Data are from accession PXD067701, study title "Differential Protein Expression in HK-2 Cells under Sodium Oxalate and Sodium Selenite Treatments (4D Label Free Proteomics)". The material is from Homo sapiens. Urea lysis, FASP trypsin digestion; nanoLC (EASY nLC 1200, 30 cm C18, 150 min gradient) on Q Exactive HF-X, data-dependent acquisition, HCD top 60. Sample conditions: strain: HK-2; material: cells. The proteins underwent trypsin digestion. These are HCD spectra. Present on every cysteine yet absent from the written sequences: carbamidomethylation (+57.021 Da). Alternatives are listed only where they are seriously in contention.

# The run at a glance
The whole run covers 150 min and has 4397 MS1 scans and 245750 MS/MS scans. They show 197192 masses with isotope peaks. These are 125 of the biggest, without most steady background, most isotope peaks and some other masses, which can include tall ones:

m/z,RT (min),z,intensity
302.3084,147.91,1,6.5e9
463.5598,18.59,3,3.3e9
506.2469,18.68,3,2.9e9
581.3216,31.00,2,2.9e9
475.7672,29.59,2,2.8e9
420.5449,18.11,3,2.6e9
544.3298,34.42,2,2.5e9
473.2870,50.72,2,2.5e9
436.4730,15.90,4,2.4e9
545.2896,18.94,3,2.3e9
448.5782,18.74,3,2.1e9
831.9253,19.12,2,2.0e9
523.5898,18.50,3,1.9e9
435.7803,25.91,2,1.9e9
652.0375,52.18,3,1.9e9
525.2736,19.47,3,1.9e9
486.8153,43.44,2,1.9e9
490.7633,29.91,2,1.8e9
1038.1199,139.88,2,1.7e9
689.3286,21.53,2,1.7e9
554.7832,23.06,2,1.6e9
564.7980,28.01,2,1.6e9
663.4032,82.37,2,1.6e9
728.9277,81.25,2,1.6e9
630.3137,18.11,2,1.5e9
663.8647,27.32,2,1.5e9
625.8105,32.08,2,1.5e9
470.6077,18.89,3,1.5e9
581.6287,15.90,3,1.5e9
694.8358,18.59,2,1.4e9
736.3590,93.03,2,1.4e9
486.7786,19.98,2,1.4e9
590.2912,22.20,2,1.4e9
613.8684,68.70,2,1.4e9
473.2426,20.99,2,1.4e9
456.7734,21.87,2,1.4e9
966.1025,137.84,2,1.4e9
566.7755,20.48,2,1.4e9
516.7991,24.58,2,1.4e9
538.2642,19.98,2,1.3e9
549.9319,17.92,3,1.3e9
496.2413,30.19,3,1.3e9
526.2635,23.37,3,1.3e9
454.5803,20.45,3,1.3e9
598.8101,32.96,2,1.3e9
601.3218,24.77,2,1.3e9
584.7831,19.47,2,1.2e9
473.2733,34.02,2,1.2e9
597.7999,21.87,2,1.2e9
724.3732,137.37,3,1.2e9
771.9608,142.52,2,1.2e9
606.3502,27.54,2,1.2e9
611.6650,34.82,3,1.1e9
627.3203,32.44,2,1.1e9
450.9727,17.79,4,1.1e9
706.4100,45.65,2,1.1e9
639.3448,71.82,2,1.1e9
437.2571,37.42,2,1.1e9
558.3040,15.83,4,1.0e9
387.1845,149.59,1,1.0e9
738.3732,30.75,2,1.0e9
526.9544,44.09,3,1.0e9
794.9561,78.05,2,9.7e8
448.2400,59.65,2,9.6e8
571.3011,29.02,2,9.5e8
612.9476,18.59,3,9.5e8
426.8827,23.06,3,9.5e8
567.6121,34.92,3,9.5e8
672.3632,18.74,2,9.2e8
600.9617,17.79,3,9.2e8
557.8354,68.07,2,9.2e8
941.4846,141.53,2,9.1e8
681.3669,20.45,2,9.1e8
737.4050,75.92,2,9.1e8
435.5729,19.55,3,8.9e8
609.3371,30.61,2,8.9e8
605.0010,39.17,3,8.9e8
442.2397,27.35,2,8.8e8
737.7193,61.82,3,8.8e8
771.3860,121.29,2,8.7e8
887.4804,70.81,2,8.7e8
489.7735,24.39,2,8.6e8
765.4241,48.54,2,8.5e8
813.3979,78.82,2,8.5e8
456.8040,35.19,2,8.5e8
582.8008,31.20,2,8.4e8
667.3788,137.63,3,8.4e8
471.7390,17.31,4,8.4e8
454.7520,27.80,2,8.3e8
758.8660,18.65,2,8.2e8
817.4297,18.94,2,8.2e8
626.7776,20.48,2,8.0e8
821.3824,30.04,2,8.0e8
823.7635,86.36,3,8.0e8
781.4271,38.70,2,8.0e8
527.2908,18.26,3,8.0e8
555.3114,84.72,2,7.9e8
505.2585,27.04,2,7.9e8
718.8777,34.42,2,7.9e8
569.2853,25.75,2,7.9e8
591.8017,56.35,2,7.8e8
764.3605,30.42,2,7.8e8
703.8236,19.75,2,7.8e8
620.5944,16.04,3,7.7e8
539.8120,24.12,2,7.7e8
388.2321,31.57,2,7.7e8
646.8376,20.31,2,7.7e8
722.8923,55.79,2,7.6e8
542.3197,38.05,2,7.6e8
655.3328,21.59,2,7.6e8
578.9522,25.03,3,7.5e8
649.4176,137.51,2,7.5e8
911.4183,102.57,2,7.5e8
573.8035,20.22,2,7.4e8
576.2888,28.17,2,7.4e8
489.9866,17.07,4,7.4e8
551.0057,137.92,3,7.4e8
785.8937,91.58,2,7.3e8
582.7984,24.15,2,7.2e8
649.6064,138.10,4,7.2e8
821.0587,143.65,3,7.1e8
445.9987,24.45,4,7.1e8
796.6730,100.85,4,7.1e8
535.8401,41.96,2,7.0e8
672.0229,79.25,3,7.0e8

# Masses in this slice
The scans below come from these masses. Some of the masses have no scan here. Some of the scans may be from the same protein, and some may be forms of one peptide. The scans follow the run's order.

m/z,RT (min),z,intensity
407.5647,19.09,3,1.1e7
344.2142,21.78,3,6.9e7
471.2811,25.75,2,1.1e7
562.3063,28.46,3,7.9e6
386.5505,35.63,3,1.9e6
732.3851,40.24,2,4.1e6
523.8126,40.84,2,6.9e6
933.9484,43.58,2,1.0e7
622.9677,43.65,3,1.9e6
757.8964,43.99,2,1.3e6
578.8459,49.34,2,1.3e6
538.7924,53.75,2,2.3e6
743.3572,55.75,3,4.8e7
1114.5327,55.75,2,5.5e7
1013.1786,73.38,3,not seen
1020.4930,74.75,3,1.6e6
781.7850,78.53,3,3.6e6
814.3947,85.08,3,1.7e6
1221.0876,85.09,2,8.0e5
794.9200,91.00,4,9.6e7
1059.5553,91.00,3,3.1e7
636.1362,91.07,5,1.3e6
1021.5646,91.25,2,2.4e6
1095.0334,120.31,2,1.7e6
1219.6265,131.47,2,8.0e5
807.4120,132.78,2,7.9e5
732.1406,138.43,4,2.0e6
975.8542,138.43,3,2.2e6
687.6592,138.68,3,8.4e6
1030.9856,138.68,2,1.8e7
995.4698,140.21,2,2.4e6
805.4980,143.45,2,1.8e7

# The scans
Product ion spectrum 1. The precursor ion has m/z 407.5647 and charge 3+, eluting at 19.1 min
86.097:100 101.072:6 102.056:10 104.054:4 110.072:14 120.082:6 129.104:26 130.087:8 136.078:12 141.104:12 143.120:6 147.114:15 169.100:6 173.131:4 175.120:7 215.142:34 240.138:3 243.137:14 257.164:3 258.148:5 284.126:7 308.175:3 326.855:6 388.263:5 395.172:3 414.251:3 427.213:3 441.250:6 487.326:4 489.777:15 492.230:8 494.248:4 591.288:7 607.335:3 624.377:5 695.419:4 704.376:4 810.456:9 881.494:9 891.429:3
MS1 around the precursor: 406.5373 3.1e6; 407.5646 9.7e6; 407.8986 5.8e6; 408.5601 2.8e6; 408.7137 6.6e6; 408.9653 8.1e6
Fragment annotation:
| m/z | ion |
|---|---|
| 147.114 | y1 +K |
| 388.263 | y3 +LQ |
| 487.326 | y4 +V |
| 810.456 | y7 +DAH |
| 881.494 | y8 +A |
| 441.250 | y8^2 |
| 489.777 | y9^2 +P |
| 326.855 | y9^3 |
| 243.137 | b2 +IE |
| 129.104 | y1-H2O |
| 130.087 | y1-NH3 |
| 257.164 | y2-H2O |
| 258.148 | y2-NH3 |
| 215.142 | a2 |
| 141.104 | int PA-CO |
| 169.100 | int PA |
| 284.126 | int PAD |
| 308.175 | int AHV |
| 395.172 | int ADAH |
| 86.097 | imm L/I |
| 101.072 | imm Q |
| 102.056 | imm E |
| 110.072 | imm H |
Interpretation: IEPADAHVLQK, 0.99
Protein: N-alpha-acetyltransferase 50 (NAA50, Q9GZZ1)

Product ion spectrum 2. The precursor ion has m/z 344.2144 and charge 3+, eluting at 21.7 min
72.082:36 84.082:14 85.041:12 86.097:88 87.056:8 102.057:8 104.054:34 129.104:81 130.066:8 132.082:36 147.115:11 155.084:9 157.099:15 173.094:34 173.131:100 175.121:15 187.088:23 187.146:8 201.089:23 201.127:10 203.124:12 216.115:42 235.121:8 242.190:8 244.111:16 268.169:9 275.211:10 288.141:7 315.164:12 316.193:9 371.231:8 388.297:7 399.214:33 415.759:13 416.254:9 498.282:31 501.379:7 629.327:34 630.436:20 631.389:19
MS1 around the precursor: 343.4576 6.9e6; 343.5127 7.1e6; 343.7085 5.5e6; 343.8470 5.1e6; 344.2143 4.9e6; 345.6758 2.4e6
Fragment annotation:
| m/z | ion |
|---|---|
| 147.115 | y1 +K |
| 187.146 | y3^2 +II |
| 501.379 | y4 +K |
| 630.436 | y5 +E |
| 415.759 | y7^2 +AE |
| 201.127 | b2 +TV |
| 129.104 | y1-H2O |
| 242.190 | y2-H2O |
| 371.231 | y6-H2O^2 |
| 173.131 | a2 |
| 72.082 | imm V |
| 84.082 | imm K-NH3 |
| 86.097 | imm L/I |
| 102.057 | imm E |
Interpretation: TVAEEKIIK, 0.60
Protein: Ectonucleotide pyrophosphatase/phosphodiesterase family member 1 (ENPP1, P22413), if the peptide is right

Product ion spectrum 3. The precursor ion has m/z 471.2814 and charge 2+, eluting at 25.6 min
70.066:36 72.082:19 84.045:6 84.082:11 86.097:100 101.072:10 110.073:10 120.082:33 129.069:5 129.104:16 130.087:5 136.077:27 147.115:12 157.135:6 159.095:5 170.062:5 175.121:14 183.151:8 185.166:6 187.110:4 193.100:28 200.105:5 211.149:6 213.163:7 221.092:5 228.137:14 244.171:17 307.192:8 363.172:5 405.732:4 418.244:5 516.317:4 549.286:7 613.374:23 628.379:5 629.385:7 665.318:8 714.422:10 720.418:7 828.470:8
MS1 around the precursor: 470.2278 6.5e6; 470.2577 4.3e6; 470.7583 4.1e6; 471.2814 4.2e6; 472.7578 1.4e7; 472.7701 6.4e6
Fragment annotation:
| m/z | ion |
|---|---|
| 175.121 | y1 +R |
| 516.317 | y4 +EVL |
| 613.374 | y5 +P |
| 307.192 | y5^2 |
| 714.422 | y6 +T |
| 828.470 | y7 +N |
| 228.137 | b2 +IN |
| 405.732 | y7-H2O^2 |
| 185.166 | int VL-CO |
| 213.163 | int VL |
| 70.066 | imm P |
| 72.082 | imm V |
| 84.045 | imm E-H2O |
| 86.097 | imm L/I |
Interpretation: INTPEVLR, 0.99
Protein: EH domain-containing protein 4 (EHD4, Q9H223)

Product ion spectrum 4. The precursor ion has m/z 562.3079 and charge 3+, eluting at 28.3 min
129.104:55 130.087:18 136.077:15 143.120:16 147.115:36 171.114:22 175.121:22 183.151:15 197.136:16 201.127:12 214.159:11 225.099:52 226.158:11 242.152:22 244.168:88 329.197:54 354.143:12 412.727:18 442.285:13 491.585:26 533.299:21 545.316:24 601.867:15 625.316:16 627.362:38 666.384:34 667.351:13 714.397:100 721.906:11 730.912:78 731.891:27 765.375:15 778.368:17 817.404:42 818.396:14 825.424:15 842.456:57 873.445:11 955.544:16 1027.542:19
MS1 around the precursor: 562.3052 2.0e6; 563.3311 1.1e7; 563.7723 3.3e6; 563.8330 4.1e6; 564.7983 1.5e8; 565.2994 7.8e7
Fragment annotation:
| m/z | ion |
|---|---|
| 175.121 | y1 +R |
| 545.316 | y10^2 |
| 601.867 | y11^2 +I |
| 666.384 | y12^2 +E |
| 730.912 | y13^2 +E |
| 225.099 | b2 +SH |
| 354.143 | b3 +E |
| 721.906 | y13-H2O^2 |
| 442.285 | int TALR |
Interpretation: SHEEIAMATVTALRR, 0.85
Protein: Fructose-bisphosphate aldolase A (ALDOA, P04075)

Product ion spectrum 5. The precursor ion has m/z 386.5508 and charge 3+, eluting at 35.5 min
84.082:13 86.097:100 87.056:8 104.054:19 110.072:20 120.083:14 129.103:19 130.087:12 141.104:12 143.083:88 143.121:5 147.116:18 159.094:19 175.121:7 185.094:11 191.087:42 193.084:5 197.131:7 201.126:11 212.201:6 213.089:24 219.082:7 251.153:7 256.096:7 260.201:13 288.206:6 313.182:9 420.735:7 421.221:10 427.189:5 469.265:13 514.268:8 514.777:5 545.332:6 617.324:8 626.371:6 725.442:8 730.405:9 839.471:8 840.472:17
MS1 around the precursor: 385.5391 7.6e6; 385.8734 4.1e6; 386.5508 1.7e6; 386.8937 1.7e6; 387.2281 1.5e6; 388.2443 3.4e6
Fragment annotation:
| m/z | ion |
|---|---|
| 175.121 | y1 +R |
| 617.324 | y5 |
| 730.405 | y6 +L |
| 420.735 | y7-H2O^2 |
| 421.221 | y7-NH3^2 |
| 514.268 | y8-NH3^2 |
| 86.097 | imm L/I |
| 110.072 | imm H |
| 120.083 | imm F |
| 159.094 | imm W |
Interpretation: IWQLSHFAR, 0.30
Protein: 3-hydroxy-3-methylglutaryl-coenzyme A reductase (HMGCR, P04035), if the peptide is right

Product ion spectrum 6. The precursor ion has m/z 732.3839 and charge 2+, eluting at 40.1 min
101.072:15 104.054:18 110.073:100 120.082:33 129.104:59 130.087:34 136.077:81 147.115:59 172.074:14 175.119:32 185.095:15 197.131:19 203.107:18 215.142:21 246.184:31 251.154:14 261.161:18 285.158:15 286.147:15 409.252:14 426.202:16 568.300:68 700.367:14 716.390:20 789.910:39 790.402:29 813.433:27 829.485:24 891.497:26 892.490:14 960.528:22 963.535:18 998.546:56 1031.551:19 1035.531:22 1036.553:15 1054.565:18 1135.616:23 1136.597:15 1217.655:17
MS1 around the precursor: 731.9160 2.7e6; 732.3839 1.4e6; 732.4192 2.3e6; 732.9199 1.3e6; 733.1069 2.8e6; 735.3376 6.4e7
Fragment annotation:
| m/z | ion |
|---|---|
| 147.115 | y1 +K |
| 261.161 | y2 +N |
| 716.390 | y6 |
| 829.485 | y7 +I |
| 960.528 | y8 +M |
| 1031.551 | y9 +A |
| 203.107 | b2 +TT |
| 129.104 | y1-H2O |
| 130.087 | y1-NH3 |
| 185.095 | b2-H2O |
| 286.147 | b3-H2O |
| 104.054 | imm M |
Interpretation: TTTEAMIEVNINK, 0.99
Protein: 3-hydroxy-3-methylglutaryl-coenzyme A reductase (HMGCR, P04035)

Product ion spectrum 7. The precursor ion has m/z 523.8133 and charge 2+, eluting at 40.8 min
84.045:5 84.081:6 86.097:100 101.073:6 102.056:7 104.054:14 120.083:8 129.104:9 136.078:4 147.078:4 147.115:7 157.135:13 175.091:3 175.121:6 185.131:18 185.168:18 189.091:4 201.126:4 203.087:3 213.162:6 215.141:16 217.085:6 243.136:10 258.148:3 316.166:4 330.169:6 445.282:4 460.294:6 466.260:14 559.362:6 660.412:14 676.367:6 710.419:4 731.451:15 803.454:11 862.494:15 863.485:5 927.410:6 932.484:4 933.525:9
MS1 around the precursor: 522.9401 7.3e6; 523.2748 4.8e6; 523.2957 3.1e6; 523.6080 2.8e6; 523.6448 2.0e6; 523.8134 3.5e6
Fragment annotation:
| m/z | ion |
|---|---|
| 175.121 | y1 +R |
| 460.294 | y4 +TAL |
| 559.362 | y5 +V |
| 660.412 | y6 +T |
| 731.451 | y7 +A |
| 862.494 | y8 +M |
| 933.525 | y9 +A |
| 185.131 | b2 +IA |
| 157.135 | a2 |
| 175.091 | int AM-CO |
| 201.126 | int TV |
| 203.087 | int AM |
| 86.097 | imm L/I |
| 104.054 | imm M |
Interpretation: IAMATVTALR, 0.99
Protein: Fructose-bisphosphate aldolase A (ALDOA, P04075) (or a close relative)

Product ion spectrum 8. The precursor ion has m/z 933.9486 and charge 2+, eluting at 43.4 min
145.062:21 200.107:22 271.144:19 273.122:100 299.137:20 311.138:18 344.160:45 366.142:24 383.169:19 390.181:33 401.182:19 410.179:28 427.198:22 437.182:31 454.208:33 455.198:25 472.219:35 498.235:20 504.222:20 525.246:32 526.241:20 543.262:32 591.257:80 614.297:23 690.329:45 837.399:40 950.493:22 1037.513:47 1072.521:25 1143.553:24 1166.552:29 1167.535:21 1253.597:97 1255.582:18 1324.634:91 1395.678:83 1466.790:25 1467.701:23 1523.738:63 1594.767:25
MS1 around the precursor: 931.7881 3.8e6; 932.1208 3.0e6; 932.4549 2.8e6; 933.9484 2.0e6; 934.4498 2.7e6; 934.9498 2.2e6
Fragment annotation:
| m/z | ion |
|---|---|
| 390.181 | y3 +HAY |
| 504.222 | y4 +N |
| 591.257 | y5 +S |
| 690.329 | y6 +V |
| 837.399 | y7 +F |
| 950.493 | y8 +L |
| 1037.513 | y9 +S |
| 1166.552 | y10 +E |
| 1253.597 | y11 +S |
| 1324.634 | y12 +A |
| 1395.678 | y13 +A |
| 1523.738 | y15 +GA |
| 1594.767 | y16 +A |
| 145.062 | b2 +SG |
| 273.122 | b3 +Q |
| 344.160 | b4 +A |
| 401.182 | b5 +G |
| 472.219 | b6 +A |
| 543.262 | b7 +A |
| 614.297 | b8 +A |
| 383.169 | b5-H2O |
| 454.208 | b6-H2O |
| 455.198 | b6-NH3 |
| 525.246 | b7-H2O |
| 200.107 | int QA |
| 271.144 | int AGAA |
Interpretation: SGQAGAAASESLFVSNHAY, 0.99
Protein: Fructose-bisphosphate aldolase A (ALDOA, P04075)

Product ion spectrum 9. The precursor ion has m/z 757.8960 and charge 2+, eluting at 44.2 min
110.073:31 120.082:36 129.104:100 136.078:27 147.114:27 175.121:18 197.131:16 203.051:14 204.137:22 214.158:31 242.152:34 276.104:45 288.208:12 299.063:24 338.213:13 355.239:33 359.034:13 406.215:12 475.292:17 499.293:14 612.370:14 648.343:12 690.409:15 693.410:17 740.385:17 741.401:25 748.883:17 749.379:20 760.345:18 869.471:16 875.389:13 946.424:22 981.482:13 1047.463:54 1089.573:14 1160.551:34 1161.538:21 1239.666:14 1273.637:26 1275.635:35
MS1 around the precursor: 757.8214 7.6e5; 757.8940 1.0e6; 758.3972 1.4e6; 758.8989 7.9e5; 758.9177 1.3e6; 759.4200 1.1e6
Fragment annotation:
| m/z | ion |
|---|---|
| 276.104 | y2 +PC |
| 760.345 | y6 |
| 875.389 | y7 +D |
| 946.424 | y8 +A |
| 1047.463 | y9 +T |
| 1160.551 | y10 +L |
| 1273.637 | y11 +L |
| 242.152 | b2 +QL |
| 355.239 | b3 +L |
| 1239.666 | b11 |
| 338.213 | b3-NH3 |
| 214.158 | a2 |
| 748.883 | precursor-H2O^2 |
| 749.379 | precursor-NH3^2 |
Interpretation: QLLLTADDRVNPC, 0.85
Protein: Fructose-bisphosphate aldolase A (ALDOA, P04075)

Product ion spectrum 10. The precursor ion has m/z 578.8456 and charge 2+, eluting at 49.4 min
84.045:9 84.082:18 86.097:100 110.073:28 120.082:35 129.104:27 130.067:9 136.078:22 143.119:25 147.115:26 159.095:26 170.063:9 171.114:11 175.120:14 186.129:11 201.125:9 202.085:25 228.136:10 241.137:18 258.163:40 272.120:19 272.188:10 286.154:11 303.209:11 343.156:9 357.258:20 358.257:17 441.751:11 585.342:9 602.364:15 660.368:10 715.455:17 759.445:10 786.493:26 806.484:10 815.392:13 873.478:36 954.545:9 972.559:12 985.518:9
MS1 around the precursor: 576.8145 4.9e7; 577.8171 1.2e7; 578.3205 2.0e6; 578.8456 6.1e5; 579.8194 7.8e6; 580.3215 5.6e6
Fragment annotation:
| m/z | ion |
|---|---|
| 175.120 | y1 +R |
| 602.364 | y5 |
| 715.455 | y6 +L |
| 786.493 | y7 +A |
| 272.120 | b3 +VGD |
| 585.342 | y5-NH3 |
| 129.104 | a2 |
| 84.045 | imm Q-NH3 |
| 86.097 | imm L/I |
Interpretation: VGDVALSQIVR, 0.99
Protein: Activating signal cointegrator 1 complex subunit 3 (ASCC3, Q8N3C0)

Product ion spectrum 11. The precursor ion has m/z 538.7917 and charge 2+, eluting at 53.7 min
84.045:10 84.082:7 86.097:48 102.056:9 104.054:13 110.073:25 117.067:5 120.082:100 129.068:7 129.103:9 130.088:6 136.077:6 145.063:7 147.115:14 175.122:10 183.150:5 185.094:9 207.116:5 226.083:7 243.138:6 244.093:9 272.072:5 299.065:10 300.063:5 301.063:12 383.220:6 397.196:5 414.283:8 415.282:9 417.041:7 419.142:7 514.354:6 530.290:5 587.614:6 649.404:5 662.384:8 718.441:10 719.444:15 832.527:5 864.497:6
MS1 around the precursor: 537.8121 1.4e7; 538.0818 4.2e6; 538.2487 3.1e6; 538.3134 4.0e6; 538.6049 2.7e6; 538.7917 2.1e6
Fragment annotation:
| m/z | ion |
|---|---|
| 147.115 | y1 +K |
| 649.404 | y5 |
| 864.497 | y7 +SQ |
| 129.103 | y1-H2O |
| 130.088 | y1-NH3 |
| 185.094 | a2 |
| 84.045 | imm E-H2O |
| 84.082 | imm K-NH3 |
| 86.097 | imm L/I |
| 102.056 | imm E |
| 120.082 | imm F |
Interpretation: DPSQFELLK, 0.40
Protein: Ribosomal protein S6 kinase alpha-3 (RPS6KA3, P51812) (or a close relative), if the peptide is right

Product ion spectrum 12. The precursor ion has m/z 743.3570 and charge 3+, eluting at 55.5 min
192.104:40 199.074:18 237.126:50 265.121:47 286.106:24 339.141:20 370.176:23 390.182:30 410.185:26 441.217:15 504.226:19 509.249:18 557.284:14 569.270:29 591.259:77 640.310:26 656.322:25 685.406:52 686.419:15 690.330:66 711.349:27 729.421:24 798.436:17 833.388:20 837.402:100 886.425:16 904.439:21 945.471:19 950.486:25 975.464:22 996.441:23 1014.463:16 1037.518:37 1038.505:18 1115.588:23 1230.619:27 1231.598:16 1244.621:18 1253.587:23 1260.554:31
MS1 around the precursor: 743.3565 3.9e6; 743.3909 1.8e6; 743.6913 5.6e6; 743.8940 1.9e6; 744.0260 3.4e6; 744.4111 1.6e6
Compared with scan 8, the neutral mass is about 361.17 Da heavier. Shared peaks include that scan's y3, y4, y5, y6, y7, y8, y9 and y11. Shifted by that mass: that scan's b6 to 833.388 (b9 here), b8 to 975.464 (b11 here).
Fragment annotation:
| m/z | ion |
|---|---|
| 390.182 | y3 +HAY |
| 504.226 | y4 +N |
| 591.259 | y5 +S |
| 690.330 | y6 +V |
| 837.402 | y7 +F |
| 950.486 | y8 +L |
| 1037.518 | y9 +S |
| 1253.587 | y11 +SE |
| 265.121 | b2 +YT |
| 833.388 | b9 |
| 975.464 | b11 +AA |
| 1260.554 | b14-H2O |
| 237.126 | a2 |
| 370.176 | int PSGQ |
| 410.185 | int SNHA |
| 441.217 | int PSGQA |
Interpretation: YTPSGQAGAAASESLFVSNHAY, 0.90
Protein: Fructose-bisphosphate aldolase A (ALDOA, P04075)

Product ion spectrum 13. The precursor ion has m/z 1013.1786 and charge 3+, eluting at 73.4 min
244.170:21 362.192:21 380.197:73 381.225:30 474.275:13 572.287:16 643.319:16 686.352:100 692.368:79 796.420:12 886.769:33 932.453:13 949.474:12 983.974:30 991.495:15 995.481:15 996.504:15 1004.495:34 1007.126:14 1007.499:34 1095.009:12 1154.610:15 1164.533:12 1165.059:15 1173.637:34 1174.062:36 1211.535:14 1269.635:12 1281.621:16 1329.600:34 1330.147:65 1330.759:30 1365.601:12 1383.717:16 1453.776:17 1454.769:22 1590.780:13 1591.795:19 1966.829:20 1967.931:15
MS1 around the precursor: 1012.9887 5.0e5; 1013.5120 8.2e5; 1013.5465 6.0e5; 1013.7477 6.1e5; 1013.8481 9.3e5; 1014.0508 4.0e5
Fragment annotation:
| m/z | ion |
|---|---|
| 692.368 | y6 |
| 1095.009 | y19^2 |
| 886.769 | y23^3 |
| 932.453 | y24^3 +H |
| 380.197 | b3 +EIH |
| 1165.059 | b20-NH3^2 |
| 1007.499 | precursor-NH3^3 |
Interpretation: EIHPPFKPATGRPEDTFYFDPEFTAK, 0.60
Protein: Ribosomal protein S6 kinase alpha-3 (RPS6KA3, P51812), if the peptide is right

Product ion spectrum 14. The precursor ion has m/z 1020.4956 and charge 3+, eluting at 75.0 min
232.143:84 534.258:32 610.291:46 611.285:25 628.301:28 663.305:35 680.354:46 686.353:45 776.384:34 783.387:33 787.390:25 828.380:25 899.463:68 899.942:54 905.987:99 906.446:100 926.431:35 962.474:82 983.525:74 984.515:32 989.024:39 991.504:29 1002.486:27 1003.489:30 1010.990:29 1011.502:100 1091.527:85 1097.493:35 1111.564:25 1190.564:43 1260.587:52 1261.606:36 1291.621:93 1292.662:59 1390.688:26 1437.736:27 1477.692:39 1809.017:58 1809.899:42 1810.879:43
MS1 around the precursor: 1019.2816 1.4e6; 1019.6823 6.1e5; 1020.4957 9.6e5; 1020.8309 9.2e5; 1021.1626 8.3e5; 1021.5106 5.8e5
Fragment annotation:
| m/z | ion |
|---|---|
| 534.258 | y5 |
| 663.305 | y6 +E |
| 776.384 | y7 +I |
| 962.474 | y8 +W |
| 1190.564 | y10 +VE |
| 1291.621 | y11 +T |
| 1390.688 | y12 +V |
| 1477.692 | y13 +S |
| 680.354 | b6 |
| 926.431 | b17-H2O^2 |
Interpretation: IHQAMVTSLNEDNESVTVEWIENGDTK, 0.90
Protein: Kinesin-like protein KIF2A (KIF2A, O00139)

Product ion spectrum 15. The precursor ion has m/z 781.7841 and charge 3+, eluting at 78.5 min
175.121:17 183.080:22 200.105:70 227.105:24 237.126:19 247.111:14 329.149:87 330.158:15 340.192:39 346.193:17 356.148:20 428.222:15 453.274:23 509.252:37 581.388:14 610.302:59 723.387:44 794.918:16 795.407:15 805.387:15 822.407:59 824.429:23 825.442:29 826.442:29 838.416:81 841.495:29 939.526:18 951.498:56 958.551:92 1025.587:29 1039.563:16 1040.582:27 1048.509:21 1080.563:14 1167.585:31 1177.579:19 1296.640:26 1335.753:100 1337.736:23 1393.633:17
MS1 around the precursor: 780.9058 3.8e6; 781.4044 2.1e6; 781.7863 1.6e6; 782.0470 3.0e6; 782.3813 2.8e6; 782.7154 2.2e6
Fragment annotation:
| m/z | ion |
|---|---|
| 175.121 | y1 +R |
| 841.495 | y7 |
| 1025.587 | y9 +PS |
| 1335.753 | y12 +PVN |
| 200.105 | b2 +AQ |
| 329.149 | b3 +E |
| 428.222 | b4 +V |
| 183.080 | b2-NH3 |
| 340.192 | int PIE |
| 453.274 | int PIEI |
Interpretation: AQEVPIEIKPVNPSPLSQLQR, 0.90
Protein: Acyl-coenzyme A thioesterase 8 (ACOT8, O14734)

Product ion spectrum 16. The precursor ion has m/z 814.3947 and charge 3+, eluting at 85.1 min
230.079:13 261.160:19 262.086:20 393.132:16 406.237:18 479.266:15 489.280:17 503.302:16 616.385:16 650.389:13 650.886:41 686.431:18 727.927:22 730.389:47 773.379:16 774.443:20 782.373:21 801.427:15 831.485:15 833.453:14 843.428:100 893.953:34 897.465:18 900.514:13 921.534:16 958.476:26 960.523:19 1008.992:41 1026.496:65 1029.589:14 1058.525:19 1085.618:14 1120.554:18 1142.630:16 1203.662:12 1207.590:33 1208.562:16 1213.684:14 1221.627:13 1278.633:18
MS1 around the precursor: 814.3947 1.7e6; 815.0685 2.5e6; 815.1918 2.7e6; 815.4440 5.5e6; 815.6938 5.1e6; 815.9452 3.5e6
Fragment annotation:
| m/z | ion |
|---|---|
| 503.302 | y4 |
| 616.385 | y5 +L |
| 831.485 | y7 +NT |
| 960.523 | y8 +E |
| 1120.554 | y9 +C |
| 1207.590 | y10 +S |
| 1278.633 | y11 +A |
| 782.373 | y14^2 +PGM |
| 262.086 | b2 +TC |
| 393.132 | b3 +M |
| 773.379 | b7-H2O |
Interpretation: TCMIATISPGMASCENTLNTLR, 0.90
Protein: Kinesin-like protein KIF2A (KIF2A, O00139)

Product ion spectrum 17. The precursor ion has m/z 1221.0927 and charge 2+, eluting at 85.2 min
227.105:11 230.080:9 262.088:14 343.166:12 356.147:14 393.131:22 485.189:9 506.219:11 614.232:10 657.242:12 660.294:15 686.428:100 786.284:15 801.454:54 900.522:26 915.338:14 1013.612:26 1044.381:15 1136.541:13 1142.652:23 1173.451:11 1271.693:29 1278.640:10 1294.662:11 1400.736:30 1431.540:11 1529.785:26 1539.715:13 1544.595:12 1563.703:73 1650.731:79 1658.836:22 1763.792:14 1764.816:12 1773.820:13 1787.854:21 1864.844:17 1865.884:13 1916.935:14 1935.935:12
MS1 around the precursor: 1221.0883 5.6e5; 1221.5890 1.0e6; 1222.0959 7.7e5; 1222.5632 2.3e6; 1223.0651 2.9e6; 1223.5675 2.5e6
The same neutral mass as scan 16, at another charge and at about the same time. The peaks in common include that scan's b2, b3 and y11.
Fragment annotation:
| m/z | ion |
|---|---|
| 1278.640 | y11 |
| 1563.703 | y14 +PGM |
| 1650.731 | y15 +S |
| 1935.935 | y18 +ATI |
| 262.088 | b2 +TC |
| 393.131 | b3 +M |
| 506.219 | b4 +I |
| 660.294 | b6-H2O |
Interpretation: TCMIATISPGMASCENTLNTLR, 0.60
Protein: Kinesin-like protein KIF2A (KIF2A, O00139), if the peptide is right

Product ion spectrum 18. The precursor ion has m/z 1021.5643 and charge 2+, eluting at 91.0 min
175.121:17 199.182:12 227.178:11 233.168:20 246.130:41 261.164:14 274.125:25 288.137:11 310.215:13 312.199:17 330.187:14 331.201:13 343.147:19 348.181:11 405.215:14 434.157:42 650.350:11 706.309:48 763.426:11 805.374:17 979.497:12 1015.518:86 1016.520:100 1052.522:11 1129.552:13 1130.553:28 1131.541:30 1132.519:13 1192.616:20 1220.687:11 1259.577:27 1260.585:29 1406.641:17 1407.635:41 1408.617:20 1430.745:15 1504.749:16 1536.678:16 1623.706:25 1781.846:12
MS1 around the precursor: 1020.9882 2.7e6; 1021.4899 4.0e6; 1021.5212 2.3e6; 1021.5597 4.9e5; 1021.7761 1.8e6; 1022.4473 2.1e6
Fragment annotation:
| m/z | ion |
|---|---|
| 175.121 | y1 +R |
| 1052.522 | y9 |
| 1504.749 | y13 |
| 310.215 | b3 +VPI |
Interpretation: VPIVEPEILPDGDHDLKR, 0.35; alternatively IVNPRYQNQFAEIHRR at M+1, 0.05
Protein: Fructose-bisphosphate aldolase A (ALDOA, P04075) (or a close relative), if the peptide is right

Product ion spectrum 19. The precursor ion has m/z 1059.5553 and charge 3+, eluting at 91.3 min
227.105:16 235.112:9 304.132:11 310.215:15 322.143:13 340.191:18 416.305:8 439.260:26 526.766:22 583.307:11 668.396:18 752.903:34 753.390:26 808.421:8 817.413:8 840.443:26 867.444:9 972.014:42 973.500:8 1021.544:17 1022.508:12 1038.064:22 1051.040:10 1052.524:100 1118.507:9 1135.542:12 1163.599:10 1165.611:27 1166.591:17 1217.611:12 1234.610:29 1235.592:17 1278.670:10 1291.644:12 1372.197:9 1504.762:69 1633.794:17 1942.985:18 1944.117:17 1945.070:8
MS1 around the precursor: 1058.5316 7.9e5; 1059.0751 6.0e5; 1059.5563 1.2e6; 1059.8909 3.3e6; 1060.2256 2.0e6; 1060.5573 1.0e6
Fragment annotation:
| m/z | ion |
|---|---|
| 416.305 | y3 +LKR |
| 668.396 | y5 +HD |
| 840.443 | y7 +GD |
| 1052.524 | y9 +PD |
| 526.766 | y9^2 |
| 1165.611 | y10 +L |
| 583.307 | y10^2 |
| 1278.670 | y11 +I |
| 1504.762 | y13 +PE |
| 752.903 | y13^2 |
| 1633.794 | y14 +E |
| 817.413 | y14^2 |
| 1942.985 | y17 +PIV |
| 972.014 | y17^2 |
| 1021.544 | y18^2 +V |
| 235.112 | b2 +YA |
| 322.143 | b3 +S |
| 1135.542 | b10 |
| 1234.610 | b11 +V |
| 808.421 | y14-H2O^2 |
| 304.132 | b3-H2O |
| 1118.507 | b10-NH3 |
| 1372.197 | b25-H2O^2 |
| 227.105 | int EP |
| 310.215 | int IVP |
| 340.191 | int PEI |
| 439.260 | int PIVE |
Interpretation: YASICQQNGIVPIVEPEILPDGDHDLKR, 0.90
Protein: Fructose-bisphosphate aldolase A (ALDOA, P04075) (or a close relative)

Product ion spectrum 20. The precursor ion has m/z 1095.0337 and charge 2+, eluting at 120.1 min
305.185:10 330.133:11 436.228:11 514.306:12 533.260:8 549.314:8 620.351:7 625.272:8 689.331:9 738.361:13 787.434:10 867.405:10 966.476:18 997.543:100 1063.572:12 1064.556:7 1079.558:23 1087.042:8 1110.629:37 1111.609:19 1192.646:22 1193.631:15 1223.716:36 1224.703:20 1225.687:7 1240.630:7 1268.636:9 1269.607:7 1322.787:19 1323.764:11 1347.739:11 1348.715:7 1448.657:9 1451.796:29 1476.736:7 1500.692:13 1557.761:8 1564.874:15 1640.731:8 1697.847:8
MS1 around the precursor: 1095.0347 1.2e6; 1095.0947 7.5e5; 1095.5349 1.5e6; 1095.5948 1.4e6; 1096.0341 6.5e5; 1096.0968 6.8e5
Fragment annotation:
| m/z | ion |
|---|---|
| 305.185 | y3 +TGK |
| 436.228 | y4 +M |
| 549.314 | y5 +L |
| 620.351 | y6 +A |
| 1268.636 | y12 |
| 689.331 | b6 |
| 1640.731 | b15 |
| 1064.556 | y10-H2O |
| 1697.847 | y16-NH3 |
Interpretation: KADCTITMADSDFLALMTGK, 0.90
Protein: Sterol carrier protein 2 (SCP2, P22307)
Probably mixed in: MKDSYIEVLLPLGSEPELR (2+, m/z 1095.10): y4 514.306, b5 625.272, b6 738.361, b7 867.405, b8 966.476, y9 997.543, b9 1079.558, y10 1110.629, b10 1192.646, y11 1223.716, y12 1322.787

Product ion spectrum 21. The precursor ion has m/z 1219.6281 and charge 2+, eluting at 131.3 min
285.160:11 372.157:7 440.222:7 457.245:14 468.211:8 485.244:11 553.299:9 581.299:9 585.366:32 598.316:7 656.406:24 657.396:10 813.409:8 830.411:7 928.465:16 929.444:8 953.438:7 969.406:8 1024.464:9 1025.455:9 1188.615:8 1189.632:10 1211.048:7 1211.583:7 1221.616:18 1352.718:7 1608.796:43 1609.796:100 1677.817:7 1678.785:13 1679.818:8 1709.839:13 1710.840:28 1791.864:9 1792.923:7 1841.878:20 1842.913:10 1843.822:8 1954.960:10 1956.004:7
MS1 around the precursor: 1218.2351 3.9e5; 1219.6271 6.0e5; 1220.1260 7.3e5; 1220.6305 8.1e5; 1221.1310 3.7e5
Fragment annotation:
| m/z | ion |
|---|---|
| 585.366 | y5 |
| 656.406 | y6 +A |
| 1608.796 | y14 |
| 1709.839 | y15 +T |
| 372.157 | b4 |
| 485.244 | b5 +L |
| 598.316 | b6 +L |
| 830.411 | b8 +MT |
| 468.211 | b5-NH3 |
| 581.299 | b6-NH3 |
| 457.245 | a5 |
| 285.160 | int NGL |
Interpretation: AENGLLMTPCYTANFVAPEVLK, 0.90
Protein: Ribosomal protein S6 kinase alpha-3 (RPS6KA3, P51812) (or a close relative)

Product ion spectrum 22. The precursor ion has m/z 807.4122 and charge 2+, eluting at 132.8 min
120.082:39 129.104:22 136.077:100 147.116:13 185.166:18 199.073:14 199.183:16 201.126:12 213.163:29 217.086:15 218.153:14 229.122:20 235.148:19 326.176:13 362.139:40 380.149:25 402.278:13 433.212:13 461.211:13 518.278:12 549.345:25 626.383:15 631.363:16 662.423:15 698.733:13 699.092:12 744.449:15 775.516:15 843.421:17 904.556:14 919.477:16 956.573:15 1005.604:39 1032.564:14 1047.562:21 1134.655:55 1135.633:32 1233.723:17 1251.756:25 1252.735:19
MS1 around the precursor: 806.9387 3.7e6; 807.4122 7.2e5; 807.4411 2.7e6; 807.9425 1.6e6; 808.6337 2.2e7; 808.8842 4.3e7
Fragment annotation:
| m/z | ion |
|---|---|
| 129.104 | y1-H2O |
| 120.082 | imm F |
Interpretation: ITMADSDFLALMTGK, 0.55; alternatively KVREGESHAENETK, 0.15
Protein: Sterol carrier protein 2 (SCP2, P22307), if the peptide is right

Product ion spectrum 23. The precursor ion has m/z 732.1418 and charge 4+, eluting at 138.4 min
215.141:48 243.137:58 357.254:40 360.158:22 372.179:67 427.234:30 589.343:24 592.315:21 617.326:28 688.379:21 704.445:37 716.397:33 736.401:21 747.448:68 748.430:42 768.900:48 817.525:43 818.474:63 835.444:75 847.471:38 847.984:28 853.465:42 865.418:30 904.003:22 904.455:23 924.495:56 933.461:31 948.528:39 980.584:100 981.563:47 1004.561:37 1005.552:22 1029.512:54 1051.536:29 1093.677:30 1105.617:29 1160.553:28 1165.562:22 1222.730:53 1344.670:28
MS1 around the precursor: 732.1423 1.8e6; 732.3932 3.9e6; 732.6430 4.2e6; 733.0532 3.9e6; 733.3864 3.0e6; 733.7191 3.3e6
Fragment annotation:
| m/z | ion |
|---|---|
| 747.448 | y6 |
| 818.474 | y7 +A |
| 1004.561 | y8 +W |
| 1105.617 | y9 +T |
| 768.900 | y14^2 |
| 688.379 | b6 |
| 835.444 | b7 +F |
| 948.528 | b8 +I |
| 360.158 | int PFD |
Interpretation: SLKPFDFILDNVGGSTETWAPDFLKK, 0.90
Protein: NAD(P)H oxidoreductase RTN4IP1, mitochondrial (RTN4IP1, Q8WWV3)
Probably mixed in: RLEEALMADMLAHVEELAR (3+, m/z 733.05): y6 716.397, y7 853.465, y8 924.495, b9 1029.512, b10 1160.553

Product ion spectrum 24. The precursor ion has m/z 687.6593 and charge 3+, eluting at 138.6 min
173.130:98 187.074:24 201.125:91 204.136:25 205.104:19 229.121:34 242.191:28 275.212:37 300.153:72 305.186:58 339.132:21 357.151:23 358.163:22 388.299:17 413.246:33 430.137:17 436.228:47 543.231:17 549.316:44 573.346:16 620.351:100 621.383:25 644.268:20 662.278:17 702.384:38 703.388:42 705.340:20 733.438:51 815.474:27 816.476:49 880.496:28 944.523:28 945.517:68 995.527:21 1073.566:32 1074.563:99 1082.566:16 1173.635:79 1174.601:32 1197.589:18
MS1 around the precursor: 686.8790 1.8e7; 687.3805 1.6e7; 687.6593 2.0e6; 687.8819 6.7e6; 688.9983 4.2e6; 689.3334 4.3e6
Compared with scan 20, this peptide measures about 128.10 Da lighter. Shared peaks include scan 20's y3, y4, y5 and y6.
Fragment annotation:
| m/z | ion |
|---|---|
| 204.136 | y2 +GK |
| 305.186 | y3 +T |
| 436.228 | y4 +M |
| 549.316 | y5 +L |
| 620.351 | y6 +A |
| 733.438 | y7 +L |
| 880.496 | y8 +F |
| 995.527 | y9 +D |
| 1082.566 | y10 +S |
| 1197.589 | y11 +D |
| 187.074 | b2 +AD |
| 662.278 | b6 |
| 430.137 | b4-H2O |
| 543.231 | b5-H2O |
| 644.268 | b6-H2O |
Interpretation: ADCTITMADSDFLALMTGK, 0.99
Protein: Sterol carrier protein 2 (SCP2, P22307)

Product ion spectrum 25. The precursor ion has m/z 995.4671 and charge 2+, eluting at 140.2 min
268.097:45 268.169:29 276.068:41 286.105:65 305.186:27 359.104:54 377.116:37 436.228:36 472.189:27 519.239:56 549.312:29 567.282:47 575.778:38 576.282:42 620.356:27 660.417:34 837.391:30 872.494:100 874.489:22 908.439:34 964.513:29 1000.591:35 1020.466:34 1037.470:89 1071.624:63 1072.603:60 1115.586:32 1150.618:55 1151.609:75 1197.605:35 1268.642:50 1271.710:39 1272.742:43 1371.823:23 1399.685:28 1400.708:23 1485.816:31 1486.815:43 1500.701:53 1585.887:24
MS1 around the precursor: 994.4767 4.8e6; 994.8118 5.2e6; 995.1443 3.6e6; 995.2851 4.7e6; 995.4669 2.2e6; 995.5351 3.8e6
Compared with scan 24, the neutral mass is about 71.04 Da lighter. Recurring here: that scan's y3, y4, y5, y6 and y11.
Fragment annotation:
| m/z | ion |
|---|---|
| 305.186 | y3 +TGK |
| 436.228 | y4 +M |
| 549.312 | y5 +L |
| 620.356 | y6 +A |
| 1197.605 | y11 |
| 1268.642 | y12 +A |
| 1399.685 | y13 +M |
| 1500.701 | y14 +T |
| 276.068 | b2 +DC |
| 377.116 | b3 +T |
| 359.104 | b3-H2O |
| 472.189 | b4-H2O |
Interpretation: DCTITMADSDFLALMTGK, 0.99
Protein: Sterol carrier protein 2 (SCP2, P22307)

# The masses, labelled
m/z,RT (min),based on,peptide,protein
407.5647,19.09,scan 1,IEPADAHVLQK,NAA50
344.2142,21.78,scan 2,TVAEEKIIK (uncertain),"ENPP1, if the peptide is right"
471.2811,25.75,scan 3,INTPEVLR,EHD4
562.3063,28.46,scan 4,SHEEIAMATVTALRR,ALDOA
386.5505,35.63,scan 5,IWQLSHFAR (only a guess),"HMGCR, if the peptide is right"
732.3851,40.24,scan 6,TTTEAMIEVNINK,HMGCR
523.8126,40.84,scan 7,IAMATVTALR,ALDOA (or a close relative)
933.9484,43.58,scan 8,SGQAGAAASESLFVSNHAY,ALDOA
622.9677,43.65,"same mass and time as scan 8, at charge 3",SGQAGAAASESLFVSNHAY,ALDOA
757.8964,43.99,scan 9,QLLLTADDRVNPC,ALDOA
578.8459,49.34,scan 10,VGDVALSQIVR,ASCC3
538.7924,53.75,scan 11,DPSQFELLK (only a guess),"RPS6KA3 (or a close relative), if the peptide is right"
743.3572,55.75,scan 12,YTPSGQAGAAASESLFVSNHAY,ALDOA
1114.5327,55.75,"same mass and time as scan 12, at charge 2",YTPSGQAGAAASESLFVSNHAY,ALDOA
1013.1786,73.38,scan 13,EIHPPFKPATGRPEDTFYFDPEFTAK (uncertain),"RPS6KA3, if the peptide is right"
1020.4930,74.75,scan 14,IHQAMVTSLNEDNESVTVEWIENGDTK,KIF2A
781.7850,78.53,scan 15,AQEVPIEIKPVNPSPLSQLQR,ACOT8
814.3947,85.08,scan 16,TCMIATISPGMASCENTLNTLR,KIF2A
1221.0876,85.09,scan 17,TCMIATISPGMASCENTLNTLR (uncertain),"KIF2A, if the peptide is right"
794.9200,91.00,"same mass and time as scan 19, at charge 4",YASICQQNGIVPIVEPEILPDGDHDLKR,ALDOA (or a close relative)
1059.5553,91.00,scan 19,YASICQQNGIVPIVEPEILPDGDHDLKR,ALDOA (or a close relative)
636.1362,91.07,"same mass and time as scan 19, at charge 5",YASICQQNGIVPIVEPEILPDGDHDLKR,ALDOA (or a close relative)
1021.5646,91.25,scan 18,VPIVEPEILPDGDHDLKR (only a guess),"ALDOA (or a close relative), if the peptide is right"
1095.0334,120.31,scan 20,KADCTITMADSDFLALMTGK,SCP2
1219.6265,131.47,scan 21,AENGLLMTPCYTANFVAPEVLK,RPS6KA3 (or a close relative)
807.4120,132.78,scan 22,ITMADSDFLALMTGK (uncertain),"SCP2, if the peptide is right"
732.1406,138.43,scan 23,SLKPFDFILDNVGGSTETWAPDFLKK,RTN4IP1
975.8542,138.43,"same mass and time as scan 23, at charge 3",SLKPFDFILDNVGGSTETWAPDFLKK,RTN4IP1
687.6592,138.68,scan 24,ADCTITMADSDFLALMTGK,SCP2
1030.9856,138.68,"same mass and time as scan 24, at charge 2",ADCTITMADSDFLALMTGK,SCP2
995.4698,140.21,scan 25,DCTITMADSDFLALMTGK,SCP2
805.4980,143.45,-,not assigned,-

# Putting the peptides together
- Scans 4, 7, 8, 9, 12 and 19: 6 peptides of Fructose-bisphosphate aldolase A (ALDOA, P04075). These scans cover residues 61-73, 174-201, 245-259 and 343-364 of its 364 residues. 2 of the peptides could also come from a close relative. Scan 18 may belong here too.
- Scans 14 and 16: 2 peptides of Kinesin-like protein KIF2A (KIF2A, O00139). These scans cover residues 24-50 and 524-545 of its 706 residues. Scan 17 may belong here too.
- Scans 20, 24 and 25: 3 peptides of Sterol carrier protein 2 (SCP2, P22307). These scans cover residues 492-511 of its 547 residues. Scan 22 may belong here too.